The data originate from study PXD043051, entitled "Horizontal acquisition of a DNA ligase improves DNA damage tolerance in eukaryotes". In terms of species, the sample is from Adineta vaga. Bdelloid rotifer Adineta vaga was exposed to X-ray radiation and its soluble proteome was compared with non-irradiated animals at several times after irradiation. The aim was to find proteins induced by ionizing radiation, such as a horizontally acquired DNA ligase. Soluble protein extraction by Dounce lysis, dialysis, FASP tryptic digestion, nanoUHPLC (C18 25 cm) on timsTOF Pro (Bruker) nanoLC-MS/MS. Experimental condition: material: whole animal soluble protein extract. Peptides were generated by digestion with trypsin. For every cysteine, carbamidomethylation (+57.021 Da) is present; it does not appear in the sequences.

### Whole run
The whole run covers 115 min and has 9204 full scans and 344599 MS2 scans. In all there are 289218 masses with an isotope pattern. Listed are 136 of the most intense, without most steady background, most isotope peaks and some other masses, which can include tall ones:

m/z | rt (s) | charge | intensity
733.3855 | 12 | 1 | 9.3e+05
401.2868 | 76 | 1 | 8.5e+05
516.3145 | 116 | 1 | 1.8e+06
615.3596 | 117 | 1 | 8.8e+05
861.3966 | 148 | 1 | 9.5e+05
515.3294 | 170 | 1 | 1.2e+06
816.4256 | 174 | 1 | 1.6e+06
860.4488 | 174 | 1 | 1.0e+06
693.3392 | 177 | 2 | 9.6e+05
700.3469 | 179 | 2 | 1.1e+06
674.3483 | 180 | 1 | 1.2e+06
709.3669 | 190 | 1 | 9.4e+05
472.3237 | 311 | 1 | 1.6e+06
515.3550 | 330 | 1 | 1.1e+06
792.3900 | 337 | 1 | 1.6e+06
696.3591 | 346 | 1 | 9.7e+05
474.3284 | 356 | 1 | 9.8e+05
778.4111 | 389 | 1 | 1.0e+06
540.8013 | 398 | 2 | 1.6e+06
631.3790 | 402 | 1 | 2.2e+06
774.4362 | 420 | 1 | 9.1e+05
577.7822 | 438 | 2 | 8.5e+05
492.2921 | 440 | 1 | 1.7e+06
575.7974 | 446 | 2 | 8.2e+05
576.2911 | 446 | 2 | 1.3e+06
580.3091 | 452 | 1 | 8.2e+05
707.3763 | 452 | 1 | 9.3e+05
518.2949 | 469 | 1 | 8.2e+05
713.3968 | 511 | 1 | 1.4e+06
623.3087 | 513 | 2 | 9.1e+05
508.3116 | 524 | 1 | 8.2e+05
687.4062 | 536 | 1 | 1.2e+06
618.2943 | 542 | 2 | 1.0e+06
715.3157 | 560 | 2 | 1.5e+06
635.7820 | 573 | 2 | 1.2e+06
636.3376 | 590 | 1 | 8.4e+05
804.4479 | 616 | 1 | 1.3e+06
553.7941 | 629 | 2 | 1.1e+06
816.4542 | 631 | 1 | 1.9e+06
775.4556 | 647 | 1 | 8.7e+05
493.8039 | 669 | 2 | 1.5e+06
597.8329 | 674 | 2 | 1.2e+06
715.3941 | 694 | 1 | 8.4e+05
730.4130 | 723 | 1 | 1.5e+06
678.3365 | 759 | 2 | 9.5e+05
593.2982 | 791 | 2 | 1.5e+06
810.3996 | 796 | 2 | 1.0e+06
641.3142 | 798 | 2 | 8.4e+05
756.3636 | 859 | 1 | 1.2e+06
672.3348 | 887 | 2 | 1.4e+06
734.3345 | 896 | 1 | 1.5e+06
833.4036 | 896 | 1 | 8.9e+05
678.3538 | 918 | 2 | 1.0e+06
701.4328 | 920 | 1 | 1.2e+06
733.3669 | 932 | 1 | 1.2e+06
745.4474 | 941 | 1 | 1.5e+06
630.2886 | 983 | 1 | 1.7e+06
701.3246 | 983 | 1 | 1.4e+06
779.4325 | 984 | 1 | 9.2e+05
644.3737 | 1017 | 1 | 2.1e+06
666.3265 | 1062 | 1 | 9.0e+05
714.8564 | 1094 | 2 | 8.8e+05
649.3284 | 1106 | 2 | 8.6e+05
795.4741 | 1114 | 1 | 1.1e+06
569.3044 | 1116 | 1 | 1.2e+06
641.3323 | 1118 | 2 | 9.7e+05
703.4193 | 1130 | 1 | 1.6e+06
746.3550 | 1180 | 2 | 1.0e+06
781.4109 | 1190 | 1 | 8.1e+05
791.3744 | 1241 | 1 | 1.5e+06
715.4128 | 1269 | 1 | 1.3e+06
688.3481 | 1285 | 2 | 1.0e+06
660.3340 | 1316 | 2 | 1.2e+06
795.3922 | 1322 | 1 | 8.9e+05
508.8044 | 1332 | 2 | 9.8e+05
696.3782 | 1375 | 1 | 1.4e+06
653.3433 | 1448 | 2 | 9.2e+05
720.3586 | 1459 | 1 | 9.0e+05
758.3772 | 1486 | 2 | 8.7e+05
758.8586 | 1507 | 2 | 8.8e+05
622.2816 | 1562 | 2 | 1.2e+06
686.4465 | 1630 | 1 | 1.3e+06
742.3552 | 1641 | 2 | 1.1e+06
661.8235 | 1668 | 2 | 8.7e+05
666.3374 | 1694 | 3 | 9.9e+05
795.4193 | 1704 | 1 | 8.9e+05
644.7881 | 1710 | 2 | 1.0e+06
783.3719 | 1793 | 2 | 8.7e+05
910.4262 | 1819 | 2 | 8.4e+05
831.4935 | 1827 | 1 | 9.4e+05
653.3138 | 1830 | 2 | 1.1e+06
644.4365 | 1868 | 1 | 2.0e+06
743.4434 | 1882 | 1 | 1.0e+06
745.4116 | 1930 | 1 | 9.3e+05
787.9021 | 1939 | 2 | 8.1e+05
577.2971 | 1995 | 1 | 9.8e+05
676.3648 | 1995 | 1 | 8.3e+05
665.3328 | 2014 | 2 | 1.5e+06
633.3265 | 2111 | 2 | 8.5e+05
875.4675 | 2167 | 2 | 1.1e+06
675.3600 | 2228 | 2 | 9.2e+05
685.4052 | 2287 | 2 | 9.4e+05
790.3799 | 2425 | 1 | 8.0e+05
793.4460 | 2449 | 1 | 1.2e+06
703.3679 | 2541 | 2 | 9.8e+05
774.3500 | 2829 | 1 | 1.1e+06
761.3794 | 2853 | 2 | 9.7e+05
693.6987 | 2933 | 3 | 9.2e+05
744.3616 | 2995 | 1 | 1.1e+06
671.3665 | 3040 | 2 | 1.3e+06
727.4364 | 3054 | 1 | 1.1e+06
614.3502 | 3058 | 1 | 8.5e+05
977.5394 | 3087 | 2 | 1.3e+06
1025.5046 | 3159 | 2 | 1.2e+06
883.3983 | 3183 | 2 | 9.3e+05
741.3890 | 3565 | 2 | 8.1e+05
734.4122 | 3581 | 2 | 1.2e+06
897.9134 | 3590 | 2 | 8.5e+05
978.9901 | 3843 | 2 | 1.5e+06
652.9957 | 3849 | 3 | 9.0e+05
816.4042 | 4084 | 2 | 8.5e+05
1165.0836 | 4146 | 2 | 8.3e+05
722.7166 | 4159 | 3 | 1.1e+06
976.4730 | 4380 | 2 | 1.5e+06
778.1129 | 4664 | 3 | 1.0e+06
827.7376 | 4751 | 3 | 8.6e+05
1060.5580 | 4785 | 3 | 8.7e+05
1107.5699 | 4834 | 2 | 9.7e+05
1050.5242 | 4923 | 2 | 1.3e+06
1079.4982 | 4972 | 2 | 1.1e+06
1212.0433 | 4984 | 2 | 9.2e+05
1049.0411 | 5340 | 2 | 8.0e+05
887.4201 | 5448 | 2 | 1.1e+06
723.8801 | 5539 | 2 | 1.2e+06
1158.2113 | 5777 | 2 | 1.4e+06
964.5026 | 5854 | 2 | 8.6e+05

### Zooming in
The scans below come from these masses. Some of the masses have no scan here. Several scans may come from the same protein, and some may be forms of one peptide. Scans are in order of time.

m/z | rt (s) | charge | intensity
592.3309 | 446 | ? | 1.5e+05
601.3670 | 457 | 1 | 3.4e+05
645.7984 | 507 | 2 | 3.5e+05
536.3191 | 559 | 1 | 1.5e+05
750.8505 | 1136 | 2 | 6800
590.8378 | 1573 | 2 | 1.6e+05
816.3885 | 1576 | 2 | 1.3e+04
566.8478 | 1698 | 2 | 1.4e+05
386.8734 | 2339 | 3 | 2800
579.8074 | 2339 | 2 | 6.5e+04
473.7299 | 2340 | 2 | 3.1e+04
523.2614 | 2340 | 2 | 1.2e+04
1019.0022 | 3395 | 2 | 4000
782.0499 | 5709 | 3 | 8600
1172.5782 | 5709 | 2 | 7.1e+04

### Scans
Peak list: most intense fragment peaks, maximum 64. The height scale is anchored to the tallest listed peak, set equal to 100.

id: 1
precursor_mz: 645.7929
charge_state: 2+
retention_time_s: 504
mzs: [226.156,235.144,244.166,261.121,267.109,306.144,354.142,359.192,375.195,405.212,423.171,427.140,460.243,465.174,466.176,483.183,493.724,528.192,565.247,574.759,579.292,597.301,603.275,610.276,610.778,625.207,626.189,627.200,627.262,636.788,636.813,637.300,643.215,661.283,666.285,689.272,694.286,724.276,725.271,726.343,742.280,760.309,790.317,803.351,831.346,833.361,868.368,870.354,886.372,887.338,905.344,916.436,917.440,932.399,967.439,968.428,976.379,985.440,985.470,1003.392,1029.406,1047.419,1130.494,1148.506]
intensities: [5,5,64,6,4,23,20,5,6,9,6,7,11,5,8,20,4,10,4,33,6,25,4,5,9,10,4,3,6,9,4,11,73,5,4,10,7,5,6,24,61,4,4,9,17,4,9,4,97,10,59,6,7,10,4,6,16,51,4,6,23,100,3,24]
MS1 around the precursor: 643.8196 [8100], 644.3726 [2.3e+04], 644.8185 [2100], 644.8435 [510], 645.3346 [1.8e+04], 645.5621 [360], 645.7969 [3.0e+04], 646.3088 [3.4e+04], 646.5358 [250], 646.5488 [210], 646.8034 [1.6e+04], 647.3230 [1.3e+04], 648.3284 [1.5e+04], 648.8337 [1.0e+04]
Ranking:
1. AAYVCEHTDPK (near certain, 99%)
From: a variant or close relative of Uncharacterized protein (OKA104_LOCUS10397, A0A818SG88, Adineta steineri)
Peaks accounted for:
- y2-18, 226.156
- y2, 244.166
- internal EH, 267.109
- b3, 306.144
- internal HTD, 354.142
- y3, 359.192
- b4, 405.212
- internal YVC, 423.171
- internal CEH, 427.140
- y4, 460.243
- internal EHTD, 483.183
- b5, 565.247
- y9(2+), 574.759
- y5-18, 579.292
- y5, 597.301
- y10(2+), 610.276
- parent-18(2+), 636.788
- b6, 694.286
- y6, 726.343
- a7, 803.351
- b7, 831.346
- y7-18, 868.368
- y7, 886.372
- b8, 932.399
- y8-18, 967.439
- y8, 985.440
- b9-18, 1029.406
- b9, 1047.419
- y9-18, 1130.494
- y9, 1148.506

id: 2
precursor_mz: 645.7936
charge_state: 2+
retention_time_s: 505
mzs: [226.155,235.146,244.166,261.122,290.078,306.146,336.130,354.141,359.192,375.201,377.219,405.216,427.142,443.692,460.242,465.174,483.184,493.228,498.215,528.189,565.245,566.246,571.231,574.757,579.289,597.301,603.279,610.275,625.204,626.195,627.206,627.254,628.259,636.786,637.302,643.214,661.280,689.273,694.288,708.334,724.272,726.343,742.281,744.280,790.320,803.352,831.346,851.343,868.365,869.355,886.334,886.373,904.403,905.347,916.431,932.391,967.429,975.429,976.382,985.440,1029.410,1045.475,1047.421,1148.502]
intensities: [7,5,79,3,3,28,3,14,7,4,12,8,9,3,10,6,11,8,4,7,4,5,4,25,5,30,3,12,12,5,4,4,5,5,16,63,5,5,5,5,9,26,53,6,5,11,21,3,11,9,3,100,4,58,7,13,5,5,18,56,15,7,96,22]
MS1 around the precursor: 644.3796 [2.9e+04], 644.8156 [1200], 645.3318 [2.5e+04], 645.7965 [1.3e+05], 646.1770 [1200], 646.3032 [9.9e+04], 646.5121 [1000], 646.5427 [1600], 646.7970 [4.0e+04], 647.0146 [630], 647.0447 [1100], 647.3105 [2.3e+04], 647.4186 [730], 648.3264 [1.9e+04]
Same precursor as scan 1 and at about the same time. The peaks in common include scan 1's y4, y5, y6, y7, y8, y9, y9(2+) and y10(2+).
Ranking:
1. AAYVCEHTDPK (near certain, 99%)
From: a variant or close relative of Uncharacterized protein (OKA104_LOCUS10397, A0A818SG88, Adineta steineri)
Peaks accounted for:
- y2-18, 226.155
- y2, 244.166
- b3, 306.146
- internal HTD-18, 336.130
- internal HTD, 354.141
- y3, 359.192
- a4, 377.219
- b4, 405.216
- internal CEH, 427.142
- y7(2+), 443.692
- y4, 460.242
- internal EHTD, 483.184
- y8(2+), 493.228
- internal CEHT, 528.189
- b5, 565.245
- y9-17(2+), 566.246
- y9(2+), 574.757
- y5-18, 579.289
- y5, 597.301
- y10(2+), 610.275
- parent-18(2+), 636.786
- b6, 694.288
- y6-18, 708.334
- y6, 726.343
- a7, 803.352
- b7, 831.346
- y7-18, 868.365
- y7-17, 869.355
- y7, 886.373
- a8, 904.403
- b8, 932.391
- y8-18, 967.429
- y8, 985.440
- b9-18, 1029.410
- b9, 1047.421
- y9, 1148.502

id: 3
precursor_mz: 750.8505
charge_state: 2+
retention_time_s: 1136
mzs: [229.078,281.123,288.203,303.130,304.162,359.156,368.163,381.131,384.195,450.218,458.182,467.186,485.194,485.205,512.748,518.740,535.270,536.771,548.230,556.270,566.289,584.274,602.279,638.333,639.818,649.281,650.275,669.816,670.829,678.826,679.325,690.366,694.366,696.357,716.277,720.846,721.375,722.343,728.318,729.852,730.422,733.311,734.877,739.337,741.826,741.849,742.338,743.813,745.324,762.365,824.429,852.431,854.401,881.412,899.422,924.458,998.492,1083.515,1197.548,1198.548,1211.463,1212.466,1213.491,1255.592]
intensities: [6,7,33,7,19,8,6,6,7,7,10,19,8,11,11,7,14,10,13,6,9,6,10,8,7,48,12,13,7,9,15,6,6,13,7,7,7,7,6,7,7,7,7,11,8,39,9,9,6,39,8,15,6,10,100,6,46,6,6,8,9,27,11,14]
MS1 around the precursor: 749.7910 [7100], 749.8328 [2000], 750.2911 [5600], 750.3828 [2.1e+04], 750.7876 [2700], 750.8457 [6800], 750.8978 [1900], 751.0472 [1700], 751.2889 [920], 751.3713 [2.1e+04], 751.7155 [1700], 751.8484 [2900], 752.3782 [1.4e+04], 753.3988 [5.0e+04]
Ranking:
1. GSTGEAVHLTEDER (near certain, 99%)
From: Uncharacterized protein (OKA104_LOCUS10397, A0A818SG88, Adineta steineri)
Peaks accounted for:
- b4, 303.130
- y2, 304.162
- internal TGEA, 359.156
- y7(2+), 450.218
- b6-18, 485.194
- y9(2+), 535.270
- y4, 548.230
- b7-18, 584.274
- b7, 602.279
- y5, 649.281
- y12-18(2+), 669.816
- y12(2+), 678.826
- y12(2+) M+1, 679.325
- y13(2+), 722.343
- b8, 739.337
- parent-18(2+), 741.849
- parent-17(2+), 742.338
- y6, 762.365
- a9, 824.429
- b9, 852.431
- y7-18, 881.412
- y7, 899.422
- y8, 998.492
- b12, 1197.548
- b12 M+1, 1198.548
- y11, 1255.592

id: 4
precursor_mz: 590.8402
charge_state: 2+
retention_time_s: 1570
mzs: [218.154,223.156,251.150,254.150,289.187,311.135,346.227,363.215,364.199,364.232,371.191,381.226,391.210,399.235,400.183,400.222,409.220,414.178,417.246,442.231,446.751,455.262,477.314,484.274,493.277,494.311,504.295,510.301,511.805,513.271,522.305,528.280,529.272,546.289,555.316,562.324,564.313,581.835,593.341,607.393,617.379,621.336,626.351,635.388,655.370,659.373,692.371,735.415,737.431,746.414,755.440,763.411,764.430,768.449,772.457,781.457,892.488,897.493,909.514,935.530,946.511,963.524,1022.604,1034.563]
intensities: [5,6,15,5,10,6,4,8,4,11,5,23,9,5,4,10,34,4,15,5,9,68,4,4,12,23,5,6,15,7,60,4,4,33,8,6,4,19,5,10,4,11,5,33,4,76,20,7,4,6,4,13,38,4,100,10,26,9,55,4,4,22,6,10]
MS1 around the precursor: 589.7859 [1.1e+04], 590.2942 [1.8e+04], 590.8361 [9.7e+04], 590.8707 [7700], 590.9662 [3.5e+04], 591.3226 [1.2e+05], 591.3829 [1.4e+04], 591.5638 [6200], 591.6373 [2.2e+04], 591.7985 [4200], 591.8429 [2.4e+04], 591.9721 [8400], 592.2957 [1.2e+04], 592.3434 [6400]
Ranking:
1. GTLHLIEQAAK (near certain, 99%)
From: Uncharacterized protein (OKA104_LOCUS10397, A0A818SG88, Adineta steineri)
Peaks accounted for:
- internal LH-28, 223.156
- internal LH, 251.150
- b3-18, 254.150
- y3, 289.187
- internal LHL, 364.232
- internal IEQ, 371.191
- a4, 381.226
- b4-18, 391.210
- y4-18, 399.235
- internal EQAA, 400.183
- y4-17, 400.222
- b4, 409.220
- y4, 417.246
- internal IEQA, 442.231
- b8(2+), 446.751
- y8(2+), 455.262
- internal LIEQ, 484.274
- internal HLIE, 493.277
- a5, 494.311
- b5-18, 504.295
- y9(2+), 511.805
- b5, 522.305
- y5-18, 528.280
- y5, 546.289
- y10(2+), 562.324
- parent-18(2+), 581.835
- a6, 607.393
- b6-18, 617.379
- b6, 635.388
- y6, 659.373
- b7-18, 746.414
- b7, 764.430
- y7, 772.457
- b8, 892.488
- y8, 909.514
- a9, 935.530
- b9, 963.524
- y9, 1022.604
- b10, 1034.563

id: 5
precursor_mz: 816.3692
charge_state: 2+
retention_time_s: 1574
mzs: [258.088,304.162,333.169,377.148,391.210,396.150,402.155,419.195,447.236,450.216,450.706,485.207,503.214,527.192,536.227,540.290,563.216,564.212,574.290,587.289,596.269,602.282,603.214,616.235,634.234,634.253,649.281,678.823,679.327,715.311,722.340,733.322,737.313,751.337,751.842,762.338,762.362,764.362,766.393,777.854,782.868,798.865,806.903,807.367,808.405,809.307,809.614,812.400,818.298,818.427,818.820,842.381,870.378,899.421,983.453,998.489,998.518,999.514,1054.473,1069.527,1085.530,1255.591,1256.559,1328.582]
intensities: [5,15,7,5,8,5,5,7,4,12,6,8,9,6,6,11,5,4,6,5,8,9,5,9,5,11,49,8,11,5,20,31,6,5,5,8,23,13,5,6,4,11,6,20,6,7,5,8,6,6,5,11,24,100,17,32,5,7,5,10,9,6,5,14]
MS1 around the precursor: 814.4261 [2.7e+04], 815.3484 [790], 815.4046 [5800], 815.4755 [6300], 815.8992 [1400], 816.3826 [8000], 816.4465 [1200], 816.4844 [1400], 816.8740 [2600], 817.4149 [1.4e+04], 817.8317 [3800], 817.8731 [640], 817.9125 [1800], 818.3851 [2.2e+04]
Against scan 3, the neutral mass is about 131.04 Da heavier. The peaks in common include that scan's y5, y6, y7, y7(2+), y8, y11, y12(2+) and y13(2+). Shifted by that mass: that scan's b7 to 733.322 (b8 here), b8 to 870.378 (b9 here), b9 to 983.453 (b10 here), b12 to 1328.582 (b13 here).
Ranking:
1. MGSTGEAVHLTEDER (near certain, 99%)
From: Uncharacterized protein (OKA104_LOCUS10397, A0A818SG88, Adineta steineri)
Peaks accounted for:
- b3-18, 258.088
- y2, 304.162
- b4, 377.148
- y3-17, 402.155
- y3, 419.195
- y7(2+), 450.216
- b6, 563.216
- b7-18, 616.235
- b7, 634.253
- y5, 649.281
- y12(2+), 678.823
- y12(2+) M+1, 679.327
- b8-18, 715.311
- y13(2+), 722.340
- b8, 733.322
- y6, 762.362
- parent-18(2+), 807.367
- a9, 842.381
- b9, 870.378
- y7, 899.421
- b10, 983.453
- y8, 998.489
- y9, 1069.527
- y11, 1255.591
- b13, 1328.582

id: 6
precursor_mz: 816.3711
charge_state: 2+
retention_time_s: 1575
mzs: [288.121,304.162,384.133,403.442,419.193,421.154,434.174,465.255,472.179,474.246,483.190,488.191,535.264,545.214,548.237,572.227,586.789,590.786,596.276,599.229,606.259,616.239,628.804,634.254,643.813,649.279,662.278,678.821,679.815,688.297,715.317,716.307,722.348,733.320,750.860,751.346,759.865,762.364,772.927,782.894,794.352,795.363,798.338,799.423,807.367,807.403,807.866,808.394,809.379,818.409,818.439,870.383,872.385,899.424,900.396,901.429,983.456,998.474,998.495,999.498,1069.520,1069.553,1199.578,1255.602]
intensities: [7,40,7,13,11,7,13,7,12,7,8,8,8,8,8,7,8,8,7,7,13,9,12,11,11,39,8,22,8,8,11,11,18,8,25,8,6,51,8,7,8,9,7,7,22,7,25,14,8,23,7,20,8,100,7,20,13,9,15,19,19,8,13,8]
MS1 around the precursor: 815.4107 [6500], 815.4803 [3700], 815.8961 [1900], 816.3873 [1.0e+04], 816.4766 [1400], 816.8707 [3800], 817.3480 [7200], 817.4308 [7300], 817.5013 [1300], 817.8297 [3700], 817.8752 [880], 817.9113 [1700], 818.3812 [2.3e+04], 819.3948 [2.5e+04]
Same precursor as scan 5 and at about the same time. The peaks in common include that scan's y5, y6, y7, y8, y9, y11, y12(2+) and y13(2+).
Ranking:
1. MGSTGEAVHLTEDER (near certain, 99%)
From: Uncharacterized protein (OKA104_LOCUS10397, A0A818SG88, Adineta steineri)
Peaks accounted for:
- internal TGE, 288.121
- y2, 304.162
- y3, 419.193
- b5, 434.174
- y9(2+), 535.264
- y4, 548.237
- y10-18(2+), 590.786
- a7, 606.259
- b7-18, 616.239
- b7, 634.254
- y5, 649.279
- y12(2+), 678.821
- b8-18, 715.317
- y13(2+), 722.348
- b8, 733.320
- y14(2+), 750.860
- y6, 762.364
- parent-18(2+), 807.367
- parent-17(2+), 807.866
- b9, 870.383
- y7, 899.424
- b10, 983.456
- y8, 998.495
- y9, 1069.520
- y11, 1255.602

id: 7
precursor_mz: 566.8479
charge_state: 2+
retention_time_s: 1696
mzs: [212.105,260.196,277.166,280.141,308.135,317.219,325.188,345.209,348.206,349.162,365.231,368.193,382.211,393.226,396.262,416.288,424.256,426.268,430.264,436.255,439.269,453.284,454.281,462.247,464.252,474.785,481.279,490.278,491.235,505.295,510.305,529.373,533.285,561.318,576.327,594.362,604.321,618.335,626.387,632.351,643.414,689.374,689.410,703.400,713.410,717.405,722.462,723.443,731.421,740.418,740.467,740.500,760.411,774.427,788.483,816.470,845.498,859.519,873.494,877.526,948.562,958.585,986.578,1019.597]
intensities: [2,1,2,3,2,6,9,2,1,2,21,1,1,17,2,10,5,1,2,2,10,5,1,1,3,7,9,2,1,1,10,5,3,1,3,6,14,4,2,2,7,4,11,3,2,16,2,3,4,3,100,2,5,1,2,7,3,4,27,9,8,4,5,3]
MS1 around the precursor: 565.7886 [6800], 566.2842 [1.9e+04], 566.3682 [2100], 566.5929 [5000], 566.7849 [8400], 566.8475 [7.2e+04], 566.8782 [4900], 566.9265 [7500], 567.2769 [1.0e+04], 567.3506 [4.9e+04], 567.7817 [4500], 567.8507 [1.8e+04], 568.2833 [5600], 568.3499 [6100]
Ranking:
1. LAAHPNIVGIK (near certain, 99%)
From: Uncharacterized protein (OKA104_LOCUS10397, A0A818SG88, Adineta steineri)
Peaks accounted for:
- y2, 260.196
- internal AAH, 280.141
- y3, 317.219
- internal PNI, 325.188
- internal HPN, 349.162
- a4, 365.231
- b4, 393.226
- y4, 416.288
- internal PNIV, 424.256
- y8(2+), 439.269
- internal HPNI, 462.247
- y9(2+), 474.785
- internal PNIVG, 481.279
- b5, 490.278
- y10(2+), 510.305
- y5, 529.373
- a6, 576.327
- internal PNIVGI, 594.362
- b6, 604.321
- y6-17, 626.387
- y6, 643.414
- a7, 689.410
- b7, 717.405
- y7-17, 723.443
- y7, 740.467
- a8, 788.483
- b8, 816.470
- a9, 845.498
- b9, 873.494
- y8, 877.526
- y9, 948.562
- a10, 958.585
- b10, 986.578
- y10, 1019.597

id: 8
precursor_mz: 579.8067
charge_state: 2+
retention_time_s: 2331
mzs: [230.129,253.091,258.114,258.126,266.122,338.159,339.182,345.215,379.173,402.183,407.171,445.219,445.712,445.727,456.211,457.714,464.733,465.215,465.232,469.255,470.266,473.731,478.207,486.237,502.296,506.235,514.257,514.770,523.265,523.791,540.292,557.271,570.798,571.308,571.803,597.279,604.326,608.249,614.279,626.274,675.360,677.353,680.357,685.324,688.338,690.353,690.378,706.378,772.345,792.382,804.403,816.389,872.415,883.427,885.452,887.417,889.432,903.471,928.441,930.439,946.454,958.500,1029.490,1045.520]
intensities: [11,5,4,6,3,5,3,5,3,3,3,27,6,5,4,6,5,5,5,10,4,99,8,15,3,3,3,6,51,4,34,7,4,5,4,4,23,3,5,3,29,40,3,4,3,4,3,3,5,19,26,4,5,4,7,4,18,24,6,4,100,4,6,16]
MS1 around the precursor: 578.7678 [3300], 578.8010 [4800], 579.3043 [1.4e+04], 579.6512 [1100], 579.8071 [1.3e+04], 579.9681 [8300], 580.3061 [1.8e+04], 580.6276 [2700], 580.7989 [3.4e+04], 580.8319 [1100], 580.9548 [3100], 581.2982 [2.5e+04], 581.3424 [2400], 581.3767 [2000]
Ranking:
1. IVGPDHAFFR (near certain, 99%)
From: Uncharacterized protein (OKA104_LOCUS10397, A0A818SG88, Adineta steineri)
Peaks accounted for:
- internal DH, 253.091
- y5(2+), 339.182
- internal GPDH, 407.171
- y7(2+), 445.219
- y8-17(2+), 465.215
- y3, 469.255
- y8(2+), 473.731
- y9-18(2+), 514.257
- y9(2+), 523.265
- y4, 540.292
- parent-18(2+), 570.798
- y5, 677.353
- b7, 690.353
- y6, 792.382
- y7, 889.432
- y8-18, 928.441
- y8, 946.454
- y9, 1045.520

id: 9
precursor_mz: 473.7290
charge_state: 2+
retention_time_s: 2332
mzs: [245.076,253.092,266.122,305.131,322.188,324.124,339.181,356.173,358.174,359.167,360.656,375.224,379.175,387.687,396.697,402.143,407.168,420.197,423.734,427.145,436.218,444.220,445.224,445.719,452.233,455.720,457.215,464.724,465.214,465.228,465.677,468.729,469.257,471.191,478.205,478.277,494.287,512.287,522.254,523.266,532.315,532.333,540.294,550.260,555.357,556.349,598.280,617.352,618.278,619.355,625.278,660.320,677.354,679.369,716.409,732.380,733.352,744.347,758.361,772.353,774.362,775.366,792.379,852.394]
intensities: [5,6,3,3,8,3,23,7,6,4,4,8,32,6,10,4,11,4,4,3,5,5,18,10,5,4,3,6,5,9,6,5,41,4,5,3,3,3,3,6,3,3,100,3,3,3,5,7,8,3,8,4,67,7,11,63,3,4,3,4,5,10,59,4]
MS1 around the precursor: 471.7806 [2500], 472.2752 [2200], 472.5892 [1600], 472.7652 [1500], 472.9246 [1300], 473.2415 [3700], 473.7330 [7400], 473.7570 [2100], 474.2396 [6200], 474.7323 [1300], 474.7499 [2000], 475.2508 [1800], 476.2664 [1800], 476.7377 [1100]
Relative to scan 8, the neutral mass is about 212.16 Da lighter. The two peak together, so the shorter may have broken off the longer in the ion source. The peaks in common include that scan's y3, y4, y5, y5(2+), y6 and y7(2+). Moved by the same mass: scan 8's b7 to 478.205 (b5 here).
Ranking:
1. GPDHAFFR (near certain, 99%)
From: Uncharacterized protein (OKA104_LOCUS10397, A0A818SG88, Adineta steineri)
Peaks accounted for:
- internal DH, 253.092
- y2, 322.188
- y5(2+), 339.181
- internal HAF, 356.173
- a4, 379.175
- y6-18(2+), 387.687
- y6(2+), 396.697
- b4, 407.168
- y7-18(2+), 436.218
- y7(2+), 445.224
- y3-17, 452.233
- parent-18(2+), 464.724
- parent-17(2+), 465.214
- y3, 469.257
- b5, 478.205
- y4-17, 523.266
- y4, 540.294
- b6, 625.278
- y5-17, 660.320
- y5, 677.354
- a7, 744.347
- b7, 772.353
- y6-18, 774.362
- y6, 792.379

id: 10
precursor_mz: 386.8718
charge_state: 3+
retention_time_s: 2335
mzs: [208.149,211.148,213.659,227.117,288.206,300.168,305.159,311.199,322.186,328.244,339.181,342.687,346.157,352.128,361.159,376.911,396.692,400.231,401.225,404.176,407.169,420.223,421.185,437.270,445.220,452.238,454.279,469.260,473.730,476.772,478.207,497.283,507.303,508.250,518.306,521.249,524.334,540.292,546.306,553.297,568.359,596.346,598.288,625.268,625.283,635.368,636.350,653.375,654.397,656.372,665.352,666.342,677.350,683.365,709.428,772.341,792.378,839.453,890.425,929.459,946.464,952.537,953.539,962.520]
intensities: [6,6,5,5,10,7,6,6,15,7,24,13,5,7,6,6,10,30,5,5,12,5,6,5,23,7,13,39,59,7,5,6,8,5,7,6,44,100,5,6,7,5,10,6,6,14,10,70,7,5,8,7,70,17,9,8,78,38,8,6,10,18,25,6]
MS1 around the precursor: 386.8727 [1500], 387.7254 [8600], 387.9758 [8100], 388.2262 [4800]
The same neutral mass as scan 8, in a different charge state and at about the same time. Shared peaks include scan 8's y3, y4, y5, y5(2+), y6, y7(2+) and y8(2+).
Ranking:
1. IVGPDHAFFR (near certain, 99%)
From: Uncharacterized protein (OKA104_LOCUS10397, A0A818SG88, Adineta steineri)
Peaks accounted for:
- y2-17, 305.159
- y2, 322.186
- y5(2+), 339.181
- y6(2+), 396.692
- internal GPDH, 407.169
- internal PDHA, 421.185
- y7(2+), 445.220
- y3, 469.260
- y8(2+), 473.730
- y4, 540.292
- y5, 677.350
- y6, 792.378
Likely interfering peptide: RKDPVLWEHVLR [z=4] - b3 400.231, b4 497.283, y4 524.334, b5 596.346, y5 653.375, y6 839.453, y7 952.537

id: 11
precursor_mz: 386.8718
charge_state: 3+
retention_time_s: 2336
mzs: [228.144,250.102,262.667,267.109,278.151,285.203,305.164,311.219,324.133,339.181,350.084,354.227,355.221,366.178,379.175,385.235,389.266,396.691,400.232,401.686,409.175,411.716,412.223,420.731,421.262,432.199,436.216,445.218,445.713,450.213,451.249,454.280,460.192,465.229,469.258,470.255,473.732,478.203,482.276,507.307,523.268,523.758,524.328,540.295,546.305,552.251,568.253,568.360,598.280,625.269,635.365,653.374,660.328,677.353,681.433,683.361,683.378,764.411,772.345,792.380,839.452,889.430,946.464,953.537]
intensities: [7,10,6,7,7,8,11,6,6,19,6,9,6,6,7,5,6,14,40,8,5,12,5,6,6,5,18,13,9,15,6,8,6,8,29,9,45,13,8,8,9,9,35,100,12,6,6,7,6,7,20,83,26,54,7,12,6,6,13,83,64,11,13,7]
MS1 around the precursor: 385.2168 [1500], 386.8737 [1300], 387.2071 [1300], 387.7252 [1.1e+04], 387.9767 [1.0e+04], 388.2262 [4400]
The same precursor as scan 10 and at about the same time. The peaks in common include that scan's y3, y4, y5, y5(2+), y6, y6(2+), y7(2+) and y8(2+).
Ranking:
1. IVGPDHAFFR (near certain, 99%)
From: Uncharacterized protein (OKA104_LOCUS10397, A0A818SG88, Adineta steineri)
Peaks accounted for:
- y2-17, 305.164
- internal DHA, 324.133
- y5(2+), 339.181
- y6(2+), 396.691
- y7-18(2+), 436.216
- y7(2+), 445.218
- y3-18, 451.249
- y3, 469.258
- y8(2+), 473.732
- y9(2+), 523.268
- y4, 540.295
- internal PDHAF, 568.253
- y5-17, 660.328
- y5, 677.353
- y6, 792.380
- y7, 889.430
- y8, 946.464
Likely interfering peptide: RKDPVLWEHVLR [z=4] - b2 285.203, b3 400.232, y4 524.328, y5 653.374, y6 839.452

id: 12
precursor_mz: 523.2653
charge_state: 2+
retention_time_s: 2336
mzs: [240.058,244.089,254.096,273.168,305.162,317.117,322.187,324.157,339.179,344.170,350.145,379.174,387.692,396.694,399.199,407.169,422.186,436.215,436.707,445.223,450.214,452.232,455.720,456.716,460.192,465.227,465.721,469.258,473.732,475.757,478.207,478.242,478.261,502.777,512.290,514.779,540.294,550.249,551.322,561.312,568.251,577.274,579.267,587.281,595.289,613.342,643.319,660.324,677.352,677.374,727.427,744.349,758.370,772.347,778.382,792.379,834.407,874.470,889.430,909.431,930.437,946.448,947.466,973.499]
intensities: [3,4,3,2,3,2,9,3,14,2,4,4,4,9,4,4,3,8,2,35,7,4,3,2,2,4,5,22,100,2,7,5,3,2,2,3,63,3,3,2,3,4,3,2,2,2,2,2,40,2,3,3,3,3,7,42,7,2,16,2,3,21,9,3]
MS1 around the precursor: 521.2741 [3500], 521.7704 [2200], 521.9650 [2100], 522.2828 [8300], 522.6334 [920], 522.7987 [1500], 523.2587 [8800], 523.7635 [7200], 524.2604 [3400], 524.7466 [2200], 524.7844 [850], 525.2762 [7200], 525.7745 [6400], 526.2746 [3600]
Against scan 9, the neutral mass is about 99.07 Da heavier. The two peak together, so the shorter may have broken off the longer in the ion source. Shared peaks include that scan's y2, y3, y4, y5, y5(2+), y6, y6(2+) and y7(2+). Shifted by that mass: that scan's b5 to 577.274 (b6 here).
Ranking:
1. VGPDHAFFR (near certain, 99%)
From: Uncharacterized protein (OKA104_LOCUS10397, A0A818SG88, Adineta steineri)
Peaks accounted for:
- y2-17, 305.162
- y2, 322.187
- y5(2+), 339.179
- internal PDH, 350.145
- y6-18(2+), 387.692
- y6(2+), 396.694
- internal GPDH, 407.169
- b8(2+), 436.215
- y7-17(2+), 436.707
- y7(2+), 445.223
- y3-17, 452.232
- y3, 469.258
- y8(2+), 473.732
- y4, 540.294
- internal PDHAF, 568.251
- b6, 577.274
- y5-17, 660.324
- y5, 677.352
- y6, 792.379
- y7, 889.430
- y8, 946.448

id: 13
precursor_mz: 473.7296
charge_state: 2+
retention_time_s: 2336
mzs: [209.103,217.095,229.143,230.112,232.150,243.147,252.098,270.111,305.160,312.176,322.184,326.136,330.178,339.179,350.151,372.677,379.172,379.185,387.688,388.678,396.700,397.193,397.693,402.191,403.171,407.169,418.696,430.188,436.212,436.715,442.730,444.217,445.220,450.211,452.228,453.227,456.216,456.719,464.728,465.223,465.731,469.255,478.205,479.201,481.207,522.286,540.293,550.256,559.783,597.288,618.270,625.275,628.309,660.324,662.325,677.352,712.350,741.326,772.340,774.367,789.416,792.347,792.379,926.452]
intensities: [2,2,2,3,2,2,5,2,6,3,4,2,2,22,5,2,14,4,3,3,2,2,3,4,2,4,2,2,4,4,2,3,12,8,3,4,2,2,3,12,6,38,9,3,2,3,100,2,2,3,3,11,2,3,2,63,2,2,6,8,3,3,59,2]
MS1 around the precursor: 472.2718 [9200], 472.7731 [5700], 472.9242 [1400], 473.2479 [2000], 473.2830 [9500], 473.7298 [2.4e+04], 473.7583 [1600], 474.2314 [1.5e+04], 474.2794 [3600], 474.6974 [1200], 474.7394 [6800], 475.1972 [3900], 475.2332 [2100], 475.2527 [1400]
The same precursor as scan 9 and at about the same time. Shared peaks include that scan's b7, y2, y3, y4, y5, y5(2+), y6 and y7(2+).
Ranking:
1. GPDHAFFR (near certain, 99%)
From: Uncharacterized protein (OKA104_LOCUS10397, A0A818SG88, Adineta steineri)
Peaks accounted for:
- internal HA, 209.103
- b3-18, 252.098
- b3, 270.111
- y2-17, 305.160
- y2, 322.184
- y5(2+), 339.179
- a4, 379.172
- y6-18(2+), 387.688
- b4, 407.169
- y7-18(2+), 436.212
- y7-18(2+) M+1, 436.715
- y7(2+), 445.220
- a5, 450.211
- y3-17, 452.228
- parent-18(2+), 464.728
- y3, 469.255
- b5, 478.205
- y4-18, 522.286
- y4, 540.293
- b6, 625.275
- y5-17, 660.324
- y5, 677.352
- b7, 772.340
- y6-18, 774.367
- y6, 792.379

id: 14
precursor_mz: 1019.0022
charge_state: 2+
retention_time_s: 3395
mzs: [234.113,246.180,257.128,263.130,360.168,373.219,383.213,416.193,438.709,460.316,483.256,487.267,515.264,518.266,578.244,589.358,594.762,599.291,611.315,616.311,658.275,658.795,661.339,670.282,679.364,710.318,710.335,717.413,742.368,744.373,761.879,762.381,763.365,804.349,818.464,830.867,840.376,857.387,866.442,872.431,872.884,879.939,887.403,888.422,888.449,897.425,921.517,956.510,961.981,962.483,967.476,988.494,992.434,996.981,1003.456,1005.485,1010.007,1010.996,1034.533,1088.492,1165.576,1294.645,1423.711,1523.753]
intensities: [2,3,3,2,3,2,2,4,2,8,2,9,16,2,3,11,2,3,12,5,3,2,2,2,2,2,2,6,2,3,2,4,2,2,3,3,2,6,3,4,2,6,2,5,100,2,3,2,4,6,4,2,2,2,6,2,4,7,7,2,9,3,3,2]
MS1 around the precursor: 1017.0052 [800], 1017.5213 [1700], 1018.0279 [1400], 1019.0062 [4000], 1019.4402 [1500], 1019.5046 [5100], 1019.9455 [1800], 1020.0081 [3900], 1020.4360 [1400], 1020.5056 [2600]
Ranking:
1. NFPGVTQQMDTTQETIVK (near certain, 99%)
From: Uncharacterized protein (OKA104_LOCUS10397, A0A818SG88, Adineta steineri)
Peaks accounted for:
- y2, 246.180
- b4, 416.193
- y4, 460.316
- internal PGVTQ, 483.256
- a5, 487.267
- b5, 515.264
- y5, 589.358
- b6-17, 599.291
- internal PGVTQQ, 611.315
- b6, 616.311
- y6, 717.413
- b7, 744.373
- y13(2+), 761.879
- y7, 818.464
- b8, 872.431
- y16-17(2+), 879.939
- y16(2+), 888.449
- y17(2+), 961.981
- y17(2+) M+1, 962.483
- b9, 1003.456
- parent-18(2+), 1010.007
- y9, 1034.533
- y10, 1165.576

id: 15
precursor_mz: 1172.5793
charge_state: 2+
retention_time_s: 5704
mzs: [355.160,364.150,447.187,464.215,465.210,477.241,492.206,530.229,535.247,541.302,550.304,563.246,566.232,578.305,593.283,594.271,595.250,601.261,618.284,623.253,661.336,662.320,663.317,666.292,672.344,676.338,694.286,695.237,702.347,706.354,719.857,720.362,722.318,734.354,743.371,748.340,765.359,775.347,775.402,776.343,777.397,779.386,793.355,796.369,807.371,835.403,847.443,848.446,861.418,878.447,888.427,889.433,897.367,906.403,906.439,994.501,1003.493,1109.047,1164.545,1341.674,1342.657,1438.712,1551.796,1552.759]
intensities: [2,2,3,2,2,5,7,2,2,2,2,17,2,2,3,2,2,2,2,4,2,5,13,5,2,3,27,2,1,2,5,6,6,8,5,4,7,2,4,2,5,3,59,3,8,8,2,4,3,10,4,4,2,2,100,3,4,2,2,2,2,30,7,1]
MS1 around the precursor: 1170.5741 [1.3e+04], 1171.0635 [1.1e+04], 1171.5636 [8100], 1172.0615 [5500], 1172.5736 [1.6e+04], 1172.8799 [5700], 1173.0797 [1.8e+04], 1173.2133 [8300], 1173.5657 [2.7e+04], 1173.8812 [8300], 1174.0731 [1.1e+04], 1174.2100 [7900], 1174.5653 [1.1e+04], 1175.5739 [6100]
Ranking:
1. AGAEYAMVLPPSYFLAW[Oxidation]ATNR (long shot, 25%)
From: Uncharacterized protein (OKA104_LOCUS10397, A0A818SG88, Adineta steineri), if the peptide is right
Peaks accounted for:
- internal AEY, 364.150
- a5, 464.215
- b5, 492.206
- a6, 535.247
- b6, 563.246
- y5, 663.317
- a7, 666.292
- b7, 694.286
- y12(2+), 719.857
- y12(2+) M+1, 720.362
- y6, 734.354
- a8, 765.359
- b8-18, 775.347
- b8, 793.355
- y7, 847.443
- a9, 878.447
- b9-18, 888.427
- b9-18 M+1, 889.433
- b9, 906.439
- y8, 994.501
- b10, 1003.493
- y12, 1438.712
- y13, 1551.796

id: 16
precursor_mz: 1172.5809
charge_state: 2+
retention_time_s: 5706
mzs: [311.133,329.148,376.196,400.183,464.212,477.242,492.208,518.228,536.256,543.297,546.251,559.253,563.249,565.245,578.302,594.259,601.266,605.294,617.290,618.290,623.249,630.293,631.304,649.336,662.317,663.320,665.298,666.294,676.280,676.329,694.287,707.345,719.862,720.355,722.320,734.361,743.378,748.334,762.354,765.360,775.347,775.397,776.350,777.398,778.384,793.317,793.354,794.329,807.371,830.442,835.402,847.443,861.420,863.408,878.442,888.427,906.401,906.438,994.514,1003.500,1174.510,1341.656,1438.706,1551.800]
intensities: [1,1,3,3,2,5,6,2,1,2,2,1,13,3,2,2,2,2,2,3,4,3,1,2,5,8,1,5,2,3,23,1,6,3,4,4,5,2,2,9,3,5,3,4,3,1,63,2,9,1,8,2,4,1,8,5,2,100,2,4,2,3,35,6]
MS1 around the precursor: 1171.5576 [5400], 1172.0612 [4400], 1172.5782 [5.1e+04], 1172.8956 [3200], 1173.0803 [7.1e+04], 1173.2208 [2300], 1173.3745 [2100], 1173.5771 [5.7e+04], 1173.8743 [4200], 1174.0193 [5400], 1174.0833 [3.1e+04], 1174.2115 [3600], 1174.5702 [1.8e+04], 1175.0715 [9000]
Ranking: unassigned

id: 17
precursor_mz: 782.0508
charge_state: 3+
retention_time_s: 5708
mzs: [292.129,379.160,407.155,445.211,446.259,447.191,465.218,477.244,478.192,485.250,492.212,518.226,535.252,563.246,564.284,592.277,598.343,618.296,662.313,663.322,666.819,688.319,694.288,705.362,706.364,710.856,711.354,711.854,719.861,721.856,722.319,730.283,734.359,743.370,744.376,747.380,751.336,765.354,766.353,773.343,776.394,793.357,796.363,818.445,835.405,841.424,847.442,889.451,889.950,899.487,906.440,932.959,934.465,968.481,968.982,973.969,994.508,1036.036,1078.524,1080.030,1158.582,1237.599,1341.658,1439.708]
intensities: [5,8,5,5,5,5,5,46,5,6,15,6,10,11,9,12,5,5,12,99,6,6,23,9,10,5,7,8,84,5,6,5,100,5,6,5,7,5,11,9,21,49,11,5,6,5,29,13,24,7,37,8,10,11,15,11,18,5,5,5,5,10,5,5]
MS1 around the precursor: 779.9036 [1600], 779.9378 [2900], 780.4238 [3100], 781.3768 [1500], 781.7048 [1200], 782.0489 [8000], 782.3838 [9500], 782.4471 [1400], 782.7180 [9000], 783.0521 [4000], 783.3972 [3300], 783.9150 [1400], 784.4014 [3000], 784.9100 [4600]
Ranking: not identified

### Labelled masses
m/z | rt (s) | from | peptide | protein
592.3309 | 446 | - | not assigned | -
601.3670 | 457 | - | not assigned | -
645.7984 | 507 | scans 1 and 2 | AAYVCEHTDPK | a variant or close relative of Uncharacterized protein (A0A818SG88)
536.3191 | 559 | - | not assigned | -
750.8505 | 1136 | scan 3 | GSTGEAVHLTEDER | Uncharacterized protein (A0A818SG88)
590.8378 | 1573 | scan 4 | GTLHLIEQAAK | Uncharacterized protein (A0A818SG88)
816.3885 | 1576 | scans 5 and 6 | MGSTGEAVHLTEDER | Uncharacterized protein (A0A818SG88)
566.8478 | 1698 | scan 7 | LAAHPNIVGIK | Uncharacterized protein (A0A818SG88)
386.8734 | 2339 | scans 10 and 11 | IVGPDHAFFR | Uncharacterized protein (A0A818SG88)
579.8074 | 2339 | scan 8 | IVGPDHAFFR | Uncharacterized protein (A0A818SG88)
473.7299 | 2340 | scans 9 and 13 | GPDHAFFR | Uncharacterized protein (A0A818SG88)
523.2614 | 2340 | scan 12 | VGPDHAFFR | Uncharacterized protein (A0A818SG88)
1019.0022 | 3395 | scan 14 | NFPGVTQQMDTTQETIVK | Uncharacterized protein (A0A818SG88)
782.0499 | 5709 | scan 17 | not assigned | -
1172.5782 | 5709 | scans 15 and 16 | AGAEYAMVLPPSYFLAW[Oxidation]ATNR (only a guess) | Uncharacterized protein (A0A818SG88), if the peptide is right

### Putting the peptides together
- Scans 1, 2, 3, 4, 5, 6, 7, 8, 9, 10, 11, 12, 13 and 14: 9 peptides of Uncharacterized protein (OKA104_LOCUS10397, A0A818SG88, Adineta steineri) or of its close relatives. Scan 15 may belong here too.